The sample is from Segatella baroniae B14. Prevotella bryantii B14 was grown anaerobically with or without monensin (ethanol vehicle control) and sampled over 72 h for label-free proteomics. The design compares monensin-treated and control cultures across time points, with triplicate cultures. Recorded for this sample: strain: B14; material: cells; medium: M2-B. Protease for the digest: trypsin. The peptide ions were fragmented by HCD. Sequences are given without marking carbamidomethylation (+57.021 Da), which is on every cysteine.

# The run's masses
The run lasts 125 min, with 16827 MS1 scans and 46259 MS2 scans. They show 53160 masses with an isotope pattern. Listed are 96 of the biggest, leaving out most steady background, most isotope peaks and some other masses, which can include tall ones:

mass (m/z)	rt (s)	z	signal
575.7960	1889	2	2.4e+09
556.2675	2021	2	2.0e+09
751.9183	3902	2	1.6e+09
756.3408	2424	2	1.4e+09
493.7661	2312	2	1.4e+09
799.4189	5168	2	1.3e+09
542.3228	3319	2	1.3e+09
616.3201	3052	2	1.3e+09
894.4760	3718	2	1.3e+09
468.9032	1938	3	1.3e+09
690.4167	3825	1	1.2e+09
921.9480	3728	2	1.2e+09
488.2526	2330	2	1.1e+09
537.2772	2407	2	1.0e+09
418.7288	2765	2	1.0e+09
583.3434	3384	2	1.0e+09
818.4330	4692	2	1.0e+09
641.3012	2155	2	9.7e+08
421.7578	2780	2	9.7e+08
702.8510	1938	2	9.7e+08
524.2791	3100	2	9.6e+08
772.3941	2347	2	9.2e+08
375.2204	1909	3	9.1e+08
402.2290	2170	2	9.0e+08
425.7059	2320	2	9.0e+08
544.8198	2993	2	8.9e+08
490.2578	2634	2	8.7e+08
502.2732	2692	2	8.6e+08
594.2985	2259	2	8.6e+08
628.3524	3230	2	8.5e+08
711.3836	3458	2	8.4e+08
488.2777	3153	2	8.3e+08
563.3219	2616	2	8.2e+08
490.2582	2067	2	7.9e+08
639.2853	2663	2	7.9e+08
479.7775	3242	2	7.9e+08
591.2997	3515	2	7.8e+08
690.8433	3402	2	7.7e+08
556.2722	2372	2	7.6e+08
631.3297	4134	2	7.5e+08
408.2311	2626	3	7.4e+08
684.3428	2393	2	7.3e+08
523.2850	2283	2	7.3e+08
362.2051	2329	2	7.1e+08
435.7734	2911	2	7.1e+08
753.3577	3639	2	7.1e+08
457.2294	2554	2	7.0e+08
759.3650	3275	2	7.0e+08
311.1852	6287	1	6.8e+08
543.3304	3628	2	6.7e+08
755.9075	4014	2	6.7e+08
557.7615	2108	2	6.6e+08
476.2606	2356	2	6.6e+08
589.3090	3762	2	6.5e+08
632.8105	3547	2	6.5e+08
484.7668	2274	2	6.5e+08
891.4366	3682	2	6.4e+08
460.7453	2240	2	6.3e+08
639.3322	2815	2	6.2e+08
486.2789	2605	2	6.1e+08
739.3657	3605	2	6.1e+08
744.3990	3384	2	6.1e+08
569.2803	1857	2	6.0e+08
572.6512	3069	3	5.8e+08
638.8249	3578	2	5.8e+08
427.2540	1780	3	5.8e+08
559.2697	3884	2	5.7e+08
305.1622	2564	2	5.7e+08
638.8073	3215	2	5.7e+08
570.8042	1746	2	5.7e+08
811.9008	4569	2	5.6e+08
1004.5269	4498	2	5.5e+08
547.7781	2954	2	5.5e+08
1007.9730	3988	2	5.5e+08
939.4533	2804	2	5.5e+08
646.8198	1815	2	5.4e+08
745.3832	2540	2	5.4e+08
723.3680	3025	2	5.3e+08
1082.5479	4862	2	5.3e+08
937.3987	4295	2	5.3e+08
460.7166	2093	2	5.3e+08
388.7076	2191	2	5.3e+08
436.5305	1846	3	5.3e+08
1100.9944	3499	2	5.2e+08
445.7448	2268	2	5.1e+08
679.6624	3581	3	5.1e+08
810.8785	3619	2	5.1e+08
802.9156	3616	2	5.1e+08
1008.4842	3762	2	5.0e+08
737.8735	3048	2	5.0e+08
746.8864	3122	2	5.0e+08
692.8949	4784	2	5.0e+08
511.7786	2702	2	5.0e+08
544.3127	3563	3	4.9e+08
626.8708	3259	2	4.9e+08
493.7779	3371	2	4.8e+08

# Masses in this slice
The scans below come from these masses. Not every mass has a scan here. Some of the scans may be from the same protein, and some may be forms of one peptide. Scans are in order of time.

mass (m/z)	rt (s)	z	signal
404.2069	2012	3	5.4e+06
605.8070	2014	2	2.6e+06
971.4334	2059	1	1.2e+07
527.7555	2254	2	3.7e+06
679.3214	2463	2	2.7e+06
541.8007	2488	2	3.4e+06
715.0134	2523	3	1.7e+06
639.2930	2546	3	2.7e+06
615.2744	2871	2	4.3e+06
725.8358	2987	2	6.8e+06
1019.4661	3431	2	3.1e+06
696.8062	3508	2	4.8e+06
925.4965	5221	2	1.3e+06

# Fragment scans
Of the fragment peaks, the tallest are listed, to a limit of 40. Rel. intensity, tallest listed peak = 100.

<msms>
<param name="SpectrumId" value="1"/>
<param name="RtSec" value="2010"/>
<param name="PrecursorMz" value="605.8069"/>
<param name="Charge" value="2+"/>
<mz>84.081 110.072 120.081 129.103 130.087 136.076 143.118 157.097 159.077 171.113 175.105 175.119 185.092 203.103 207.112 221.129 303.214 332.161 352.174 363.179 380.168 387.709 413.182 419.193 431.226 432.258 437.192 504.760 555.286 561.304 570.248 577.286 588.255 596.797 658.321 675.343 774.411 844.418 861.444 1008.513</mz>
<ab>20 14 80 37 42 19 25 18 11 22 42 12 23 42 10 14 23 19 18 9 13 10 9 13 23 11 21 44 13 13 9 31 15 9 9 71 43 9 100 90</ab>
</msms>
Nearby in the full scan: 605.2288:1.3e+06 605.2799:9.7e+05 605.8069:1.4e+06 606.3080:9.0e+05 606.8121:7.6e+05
Peak labels: 175.12 y1 | 303.21 y2 | 432.26 y3 | 561.30 y4 | 675.34 y5 | 774.41 y6 | 387.71 y6 2+ | 861.44 y7 | 431.23 y7 2+ | 1008.51 y8 | 504.76 y8 2+ | 555.29 y9 2+ | 203.10 b2 | 658.32 y5-NH3 | 844.42 y7-NH3 | 185.09 b2-H2O | 332.16 b3-H2O | 419.19 b4-H2O | 175.11 a2 | 596.80 precursor-H2O 2+ | 84.08 immonium K-NH3 | 120.08 immonium F
What it could be:
1. TTFSVNEEKR (0.99)
Source protein: TonB-dependent receptor domain protein (PBR_2767, D8DZ54, Segatella baroniae)

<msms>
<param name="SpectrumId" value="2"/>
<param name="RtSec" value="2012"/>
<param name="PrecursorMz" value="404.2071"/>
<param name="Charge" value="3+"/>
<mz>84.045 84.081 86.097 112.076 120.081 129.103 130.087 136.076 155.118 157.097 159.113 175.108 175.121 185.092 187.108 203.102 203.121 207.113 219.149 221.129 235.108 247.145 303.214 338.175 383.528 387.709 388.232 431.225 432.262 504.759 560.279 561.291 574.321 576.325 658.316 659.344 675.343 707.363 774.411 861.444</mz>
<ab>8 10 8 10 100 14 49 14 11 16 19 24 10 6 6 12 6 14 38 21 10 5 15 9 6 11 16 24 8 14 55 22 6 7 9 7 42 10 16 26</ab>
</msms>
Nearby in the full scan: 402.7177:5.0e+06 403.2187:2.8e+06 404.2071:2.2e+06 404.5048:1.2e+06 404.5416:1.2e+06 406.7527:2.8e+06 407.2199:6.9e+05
The same neutral mass as scan 1, in a different charge state and at about the same time. The peaks in common include scan 1's y2, y3, y5, y6, y6 2+, y7, y7 2+ and y8 2+.
Peak labels: 175.12 y1 | 303.21 y2 | 432.26 y3 | 675.34 y5 | 338.18 y5 2+ | 774.41 y6 | 387.71 y6 2+ | 861.44 y7 | 431.23 y7 2+ | 504.76 y8 2+ | 203.10 b2 | 658.32 y5-NH3 | 185.09 b2-H2O | 175.11 a2 | 159.11 internal-SV-CO | 187.11 internal-SV | 207.11 internal-FS-CO | 235.11 internal-FS | 84.05 immonium E-H2O | 84.08 immonium K-NH3 | 120.08 immonium F
What it could be:
1. TTFSVNEEKR (0.99)
Source protein: TonB-dependent receptor domain protein (PBR_2767, D8DZ54, Segatella baroniae)

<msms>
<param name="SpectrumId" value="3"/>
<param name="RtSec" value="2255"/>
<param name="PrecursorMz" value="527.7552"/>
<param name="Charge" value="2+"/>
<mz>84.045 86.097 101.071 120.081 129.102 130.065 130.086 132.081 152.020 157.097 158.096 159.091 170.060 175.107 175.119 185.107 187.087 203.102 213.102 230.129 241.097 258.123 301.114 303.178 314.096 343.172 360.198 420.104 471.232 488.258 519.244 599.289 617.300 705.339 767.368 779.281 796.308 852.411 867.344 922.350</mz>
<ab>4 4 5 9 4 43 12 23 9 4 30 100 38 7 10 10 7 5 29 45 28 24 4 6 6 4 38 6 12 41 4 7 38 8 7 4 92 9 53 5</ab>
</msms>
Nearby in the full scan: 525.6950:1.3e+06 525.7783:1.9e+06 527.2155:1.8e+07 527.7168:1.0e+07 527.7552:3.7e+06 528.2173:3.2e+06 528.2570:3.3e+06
Against scan 1, this peptide measures about 156.10 Da lighter. Recurring here: that scan's b2. Moved by the same mass: that scan's y5 to 519.24 (y4 here), y7 to 705.34 (y6 here), y8 to 852.41 (y7 here).
Peak labels: 519.24 y4 | 705.34 y6 | 852.41 y7 | 203.10 b2 | 129.10 y1-H2O | 130.09 y1-NH3 | 175.11 a2 | 84.05 immonium E-H2O | 120.08 immonium F
What it could be:
1. TTFSVNEEK (0.90)
Source protein: TonB-dependent receptor domain protein (PBR_2767, D8DZ54, Segatella baroniae)

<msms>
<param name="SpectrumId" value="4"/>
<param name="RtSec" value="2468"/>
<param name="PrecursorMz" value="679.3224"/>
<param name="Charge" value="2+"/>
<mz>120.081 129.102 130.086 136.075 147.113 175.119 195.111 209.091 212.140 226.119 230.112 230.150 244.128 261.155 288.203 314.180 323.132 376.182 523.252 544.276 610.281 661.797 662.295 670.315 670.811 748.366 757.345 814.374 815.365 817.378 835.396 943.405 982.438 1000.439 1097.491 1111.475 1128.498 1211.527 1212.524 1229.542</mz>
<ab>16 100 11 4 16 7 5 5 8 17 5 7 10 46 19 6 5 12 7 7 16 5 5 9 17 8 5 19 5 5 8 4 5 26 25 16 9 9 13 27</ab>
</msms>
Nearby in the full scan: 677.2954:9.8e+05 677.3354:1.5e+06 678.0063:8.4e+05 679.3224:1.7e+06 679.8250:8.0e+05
Peak labels: 147.11 y1 | 261.16 y2 | 376.18 y3 | 523.25 y4 | 610.28 y5 | 757.35 y6 | 814.37 y7 | 1000.44 y9 | 1128.50 y10 | 1229.54 y11 | 230.15 b2 | 544.28 b5 | 748.37 b7 | 835.40 b8 | 1097.49 b10 | 1211.53 b11 | 129.10 y1-H2O | 130.09 y1-NH3 | 244.13 y2-NH3 | 1111.48 y10-NH3 | 1212.52 y11-NH3 | 212.14 b2-H2O | 817.38 b8-H2O | 670.32 precursor-H2O 2+ | 670.81 precursor-NH3 2+ | 230.11 internal-TQ | 120.08 immonium F
What it could be:
1. KTQGEGFSFDNK (0.99)
Source protein: TonB-dependent receptor domain protein (PBR_2767, D8DZ54, Segatella baroniae)

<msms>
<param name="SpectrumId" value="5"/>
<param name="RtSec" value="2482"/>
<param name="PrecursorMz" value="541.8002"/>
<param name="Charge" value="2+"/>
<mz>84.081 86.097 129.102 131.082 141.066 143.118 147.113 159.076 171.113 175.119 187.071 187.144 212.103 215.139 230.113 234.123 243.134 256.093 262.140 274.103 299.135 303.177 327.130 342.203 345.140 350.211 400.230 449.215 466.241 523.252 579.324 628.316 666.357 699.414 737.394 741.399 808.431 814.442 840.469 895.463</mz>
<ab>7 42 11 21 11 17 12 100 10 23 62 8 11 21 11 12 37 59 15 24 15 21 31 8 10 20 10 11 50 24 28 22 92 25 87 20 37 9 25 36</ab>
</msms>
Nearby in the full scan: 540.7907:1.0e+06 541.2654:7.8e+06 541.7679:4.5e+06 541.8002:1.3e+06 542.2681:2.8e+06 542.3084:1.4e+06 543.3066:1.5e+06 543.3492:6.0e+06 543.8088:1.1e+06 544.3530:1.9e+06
Peak labels: 175.12 y1 | 303.18 y3 | 400.23 y4 | 628.32 y6 | 741.40 y7 | 840.47 y8 | 243.13 b2 | 342.20 b3 | 215.14 a2 | 86.10 immonium L/I
What it could be:
1. IEVINNPGAR (0.99)
Source protein: TonB-dependent receptor domain protein (PBR_2767, D8DZ54, Segatella baroniae)
Probably co-isolated: DASAASIYGAR, charge 2, m/z 541.26; its peaks: 187.07 b2 | 274.10 b3 | 345.14 b4 | 466.24 y4 | 579.32 y5 | 666.36 y6 | 737.39 y7 | 808.43 y8 | 895.46 y9

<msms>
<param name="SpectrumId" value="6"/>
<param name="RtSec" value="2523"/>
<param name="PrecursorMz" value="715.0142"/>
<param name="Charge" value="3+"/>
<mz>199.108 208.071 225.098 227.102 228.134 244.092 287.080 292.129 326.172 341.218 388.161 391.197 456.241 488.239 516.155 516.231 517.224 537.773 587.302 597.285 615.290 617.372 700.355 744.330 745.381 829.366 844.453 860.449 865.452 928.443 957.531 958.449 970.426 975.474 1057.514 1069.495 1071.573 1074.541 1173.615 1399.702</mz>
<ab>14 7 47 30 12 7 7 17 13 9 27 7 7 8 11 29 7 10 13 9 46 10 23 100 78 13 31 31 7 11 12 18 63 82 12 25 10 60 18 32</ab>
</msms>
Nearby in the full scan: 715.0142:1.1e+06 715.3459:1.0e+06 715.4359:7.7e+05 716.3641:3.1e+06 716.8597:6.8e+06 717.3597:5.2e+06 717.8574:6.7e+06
Peak labels: 860.45 y7 | 975.47 y8 | 488.24 y8 2+ | 1074.54 y9 | 537.77 y9 2+ | 1173.62 y10 | 587.30 y10 2+ | 1399.70 y12 | 700.36 y12 2+ | 225.10 b2 | 388.16 b3 | 615.29 b5 | 744.33 b6 | 970.43 b8 | 1069.50 b9 | 958.45 y8-NH3 | 1057.51 y9-NH3 | 597.29 b5-H2O | 199.11 internal-EP-CO | 227.10 internal-EP | 228.13 internal-QV | 244.09 internal-NE | 292.13 internal-YQ | 326.17 internal-VEP | 391.20 internal-YQV
What it could be:
1. SHYQVEPEVVDNENEKVK (0.99)
Source protein: TonB-dependent receptor domain protein (PBR_2767, D8DZ54, Segatella baroniae)

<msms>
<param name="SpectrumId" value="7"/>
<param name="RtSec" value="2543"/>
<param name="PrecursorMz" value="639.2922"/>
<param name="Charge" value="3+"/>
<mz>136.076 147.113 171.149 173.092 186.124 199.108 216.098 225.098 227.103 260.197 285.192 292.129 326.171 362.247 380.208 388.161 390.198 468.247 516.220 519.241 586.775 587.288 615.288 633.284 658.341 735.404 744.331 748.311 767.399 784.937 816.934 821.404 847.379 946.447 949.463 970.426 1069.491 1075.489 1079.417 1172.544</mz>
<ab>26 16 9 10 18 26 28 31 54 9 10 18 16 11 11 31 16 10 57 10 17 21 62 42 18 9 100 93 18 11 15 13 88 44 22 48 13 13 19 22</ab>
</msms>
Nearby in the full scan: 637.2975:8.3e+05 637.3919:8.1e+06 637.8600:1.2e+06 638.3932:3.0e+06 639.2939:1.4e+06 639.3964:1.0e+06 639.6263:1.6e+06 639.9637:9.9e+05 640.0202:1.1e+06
Against scan 6, this peptide measures about 227.17 Da lighter. The peaks in common include scan 6's b2, b3, b5, b6, b8 and b9. Moved by the same mass: scan 6's y7 to 633.28 (y5 here), y8 to 748.31 (y6 here), y9 to 847.38 (y7 here), y10 to 946.45 (y8 here), y12 to 1172.54 (y10 here).
Peak labels: 147.11 y1 | 390.20 y3 | 519.24 y4 | 633.28 y5 | 748.31 y6 | 847.38 y7 | 946.45 y8 | 1075.49 y9 | 1172.54 y10 | 586.78 y10 2+ | 225.10 b2 | 388.16 b3 | 516.22 b4 | 615.29 b5 | 744.33 b6 | 970.43 b8 | 1069.49 b9 | 199.11 internal-EP-CO | 227.10 internal-EP | 292.13 internal-YQ | 326.17 internal-VEP | 136.08 immonium Y
What it could be:
1. SHYQVEPEVVDNENEK (0.99)
Source protein: TonB-dependent receptor domain protein (PBR_2767, D8DZ54, Segatella baroniae)

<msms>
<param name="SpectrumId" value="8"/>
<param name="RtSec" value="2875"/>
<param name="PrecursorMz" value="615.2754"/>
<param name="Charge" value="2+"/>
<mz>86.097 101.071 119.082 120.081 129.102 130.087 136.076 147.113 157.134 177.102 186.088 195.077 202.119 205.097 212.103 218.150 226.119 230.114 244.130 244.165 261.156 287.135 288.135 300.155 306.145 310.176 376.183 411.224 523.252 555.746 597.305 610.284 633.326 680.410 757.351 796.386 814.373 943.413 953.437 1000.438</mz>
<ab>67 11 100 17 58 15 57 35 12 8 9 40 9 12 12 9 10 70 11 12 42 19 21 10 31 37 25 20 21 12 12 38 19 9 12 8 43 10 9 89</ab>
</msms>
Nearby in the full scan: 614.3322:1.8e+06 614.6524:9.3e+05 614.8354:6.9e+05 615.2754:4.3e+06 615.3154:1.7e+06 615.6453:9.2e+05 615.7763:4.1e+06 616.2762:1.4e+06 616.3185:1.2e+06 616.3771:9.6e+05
Against scan 4, the neutral mass is about 128.09 Da lighter. Recurring here: scan 4's y1, y2, y3, y4, y5, y6, y7 and y9.
Peak labels: 147.11 y1 | 261.16 y2 | 376.18 y3 | 523.25 y4 | 610.28 y5 | 757.35 y6 | 814.37 y7 | 943.41 y8 | 1000.44 y9 | 230.11 b2 | 287.14 b3 | 129.10 y1-H2O | 130.09 y1-NH3 | 244.13 y2-NH3 | 555.75 y10-H2O 2+ | 212.10 b2-H2O | 202.12 a2 | 177.10 internal-GF-CO | 186.09 internal-QG | 205.10 internal-GF | 101.07 immonium Q | 120.08 immonium F
What it could be:
1. TQGEGFSFDNK (0.99)
Source protein: TonB-dependent receptor domain protein (PBR_2767, D8DZ54, Segatella baroniae)

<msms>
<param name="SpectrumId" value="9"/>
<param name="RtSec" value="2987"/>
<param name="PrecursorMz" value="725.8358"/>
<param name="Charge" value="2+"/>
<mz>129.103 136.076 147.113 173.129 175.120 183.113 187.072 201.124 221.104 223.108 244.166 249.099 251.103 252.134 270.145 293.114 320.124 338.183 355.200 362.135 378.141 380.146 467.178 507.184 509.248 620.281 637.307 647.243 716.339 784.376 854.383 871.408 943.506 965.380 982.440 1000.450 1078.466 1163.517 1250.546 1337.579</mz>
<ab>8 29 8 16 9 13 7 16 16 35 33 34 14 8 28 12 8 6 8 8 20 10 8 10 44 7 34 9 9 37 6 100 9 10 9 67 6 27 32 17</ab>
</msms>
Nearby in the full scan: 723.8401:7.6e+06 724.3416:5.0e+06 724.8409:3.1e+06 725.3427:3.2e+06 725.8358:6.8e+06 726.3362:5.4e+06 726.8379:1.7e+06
Peak labels: 175.12 y1 | 338.18 y2 | 509.25 y4 | 637.31 y5 | 784.38 y6 | 871.41 y7 | 1000.45 y8 | 1163.52 y9 | 1250.55 y10 | 1337.58 y11 | 201.12 b2 | 620.28 y5-NH3 | 854.38 y7-NH3 | 982.44 y8-H2O | 183.11 b2-H2O | 270.15 b3-H2O | 173.13 a2 | 223.11 internal-SY-CO | 251.10 internal-SY | 293.11 internal-YE | 362.14 internal-SYE-H2O | 380.15 internal-SYE | 467.18 internal-SSYE | 136.08 immonium Y
What it could be:
1. LSSYESFQGNYR (0.99)
Source protein: TonB-dependent receptor domain protein (PBR_2767, D8DZ54, Segatella baroniae)

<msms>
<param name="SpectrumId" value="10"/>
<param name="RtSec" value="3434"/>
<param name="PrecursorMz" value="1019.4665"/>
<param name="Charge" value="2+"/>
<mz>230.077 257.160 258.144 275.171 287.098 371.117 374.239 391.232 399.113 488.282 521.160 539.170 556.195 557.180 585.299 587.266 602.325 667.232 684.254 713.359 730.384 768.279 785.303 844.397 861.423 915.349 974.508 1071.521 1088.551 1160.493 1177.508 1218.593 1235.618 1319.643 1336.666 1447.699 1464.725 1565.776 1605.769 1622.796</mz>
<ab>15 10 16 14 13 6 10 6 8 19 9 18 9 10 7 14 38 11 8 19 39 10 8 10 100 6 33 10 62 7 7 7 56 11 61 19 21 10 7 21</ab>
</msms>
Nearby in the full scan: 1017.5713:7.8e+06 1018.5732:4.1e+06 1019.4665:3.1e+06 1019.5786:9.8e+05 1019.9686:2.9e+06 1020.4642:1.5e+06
Peak labels: 275.17 y2 | 374.24 y3 | 488.28 y4 | 602.33 y5 | 730.38 y6 | 861.42 y7 | 974.51 y8 | 1088.55 y9 | 1235.62 y10 | 1336.67 y11 | 1464.73 y12 | 1565.78 y13 | 1622.80 y14 | 230.08 b2 | 287.10 b3 | 1177.51 b11 | 257.16 y2-H2O | 258.14 y2-NH3 | 585.30 y5-NH3 | 713.36 y6-NH3 | 844.40 y7-NH3 | 1071.52 y9-NH3 | 1218.59 y10-NH3 | 1319.64 y11-NH3 | 1447.70 y12-NH3 | 1605.77 y14-NH3 | 399.11 b4-NH3 | 556.20 b6-H2O | 557.18 b6-NH3 | 684.25 b7-H2O | 785.30 b8-H2O | 1160.49 b11-NH3
What it could be:
1. DNGEGTQTFNIMQNNVQK (0.99)
Source protein: TonB-dependent receptor domain protein (PBR_2767, D8DZ54, Segatella baroniae)

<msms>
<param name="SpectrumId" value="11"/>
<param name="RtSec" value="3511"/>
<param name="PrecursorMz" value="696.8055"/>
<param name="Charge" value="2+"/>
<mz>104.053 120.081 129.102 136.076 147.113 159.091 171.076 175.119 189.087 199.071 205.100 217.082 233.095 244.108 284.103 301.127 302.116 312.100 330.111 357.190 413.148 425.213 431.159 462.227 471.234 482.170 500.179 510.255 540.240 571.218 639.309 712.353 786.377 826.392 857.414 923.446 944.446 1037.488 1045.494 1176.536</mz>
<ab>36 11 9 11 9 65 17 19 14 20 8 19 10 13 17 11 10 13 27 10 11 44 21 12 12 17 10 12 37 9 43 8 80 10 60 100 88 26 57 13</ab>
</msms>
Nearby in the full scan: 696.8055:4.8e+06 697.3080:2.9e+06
Peak labels: 175.12 y1 | 425.21 y3 | 540.24 y4 | 639.31 y5 | 786.38 y6 | 857.41 y7 | 944.45 y8 | 1045.49 y9 | 1176.54 y10 | 217.08 b2 | 199.07 b2-H2O | 330.11 b3-H2O | 431.16 b4-H2O | 189.09 a2 | 205.10 internal-MT-CO | 233.10 internal-MT | 104.05 immonium M | 120.08 immonium F | 136.08 immonium Y
What it could be:
1. ESMTSAFVDYSR (0.99)
Source protein: TonB-dependent receptor domain protein (PBR_2767, D8DZ54, Segatella baroniae)
Probably co-isolated: LGWNPNTTSFEK, charge 2, m/z 697.34; its peaks: 147.11 y1 | 357.19 b3 | 471.23 b4 | 510.26 y4 | 712.35 y6 | 826.39 y7 | 923.45 y8 | 1037.49 y9

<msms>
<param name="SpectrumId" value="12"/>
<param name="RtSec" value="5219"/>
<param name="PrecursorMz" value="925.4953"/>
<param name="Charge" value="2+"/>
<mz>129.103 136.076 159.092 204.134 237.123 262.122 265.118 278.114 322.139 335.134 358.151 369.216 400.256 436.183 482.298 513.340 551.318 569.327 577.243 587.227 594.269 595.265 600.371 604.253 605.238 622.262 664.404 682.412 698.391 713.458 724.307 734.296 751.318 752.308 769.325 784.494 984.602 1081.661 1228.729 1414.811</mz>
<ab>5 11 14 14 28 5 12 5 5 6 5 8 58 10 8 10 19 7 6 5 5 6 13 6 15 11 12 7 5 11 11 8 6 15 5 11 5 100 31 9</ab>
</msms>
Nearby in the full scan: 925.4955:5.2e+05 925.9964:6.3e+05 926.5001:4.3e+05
Peak labels: 204.13 y2 | 400.26 y4 | 513.34 y5 | 600.37 y6 | 713.46 y7 | 784.49 y8 | 984.60 y10 | 1081.66 y11 | 1228.73 y12 | 1414.81 y13 | 265.12 b2 | 322.14 b3 | 436.18 b4 | 622.26 b5 | 769.33 b6 | 129.10 y1-H2O | 604.25 b5-H2O | 605.24 b5-NH3 | 751.32 b6-H2O | 752.31 b6-NH3 | 237.12 a2 | 594.27 a5 | 335.13 internal-YGN | 358.15 internal-GNW | 369.22 internal-PSLA | 482.30 internal-PSLAL | 569.33 internal-PSLALS | 136.08 immonium Y | 159.09 immonium W
What it could be:
1. TYGNWFPSLALSLPVGK (0.99)
Source protein: TonB-dependent receptor domain protein (PBR_2767, D8DZ54, Segatella baroniae)

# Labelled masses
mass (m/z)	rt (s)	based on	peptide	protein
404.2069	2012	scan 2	TTFSVNEEKR	TonB-dependent receptor domain protein (D8DZ54)
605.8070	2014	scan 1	TTFSVNEEKR	TonB-dependent receptor domain protein (D8DZ54)
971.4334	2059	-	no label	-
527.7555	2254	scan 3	TTFSVNEEK	TonB-dependent receptor domain protein (D8DZ54)
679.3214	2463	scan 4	KTQGEGFSFDNK	TonB-dependent receptor domain protein (D8DZ54)
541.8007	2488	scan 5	IEVINNPGAR	TonB-dependent receptor domain protein (D8DZ54)
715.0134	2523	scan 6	SHYQVEPEVVDNENEKVK	TonB-dependent receptor domain protein (D8DZ54)
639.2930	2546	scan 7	SHYQVEPEVVDNENEK	TonB-dependent receptor domain protein (D8DZ54)
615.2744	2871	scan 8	TQGEGFSFDNK	TonB-dependent receptor domain protein (D8DZ54)
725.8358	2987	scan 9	LSSYESFQGNYR	TonB-dependent receptor domain protein (D8DZ54)
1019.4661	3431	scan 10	DNGEGTQTFNIMQNNVQK	TonB-dependent receptor domain protein (D8DZ54)
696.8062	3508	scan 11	ESMTSAFVDYSR	TonB-dependent receptor domain protein (D8DZ54)
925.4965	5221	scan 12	TYGNWFPSLALSLPVGK	TonB-dependent receptor domain protein (D8DZ54)

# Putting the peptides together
- Scans 1, 2, 3, 4, 5, 6, 7, 8, 9, 10, 11 and 12: 11 peptides of TonB-dependent receptor domain protein (PBR_2767, D8DZ54, Segatella baroniae). These scans cover residues 171-180, 195-228, 304-321, 426-455 and 488-504 of its 757 residues.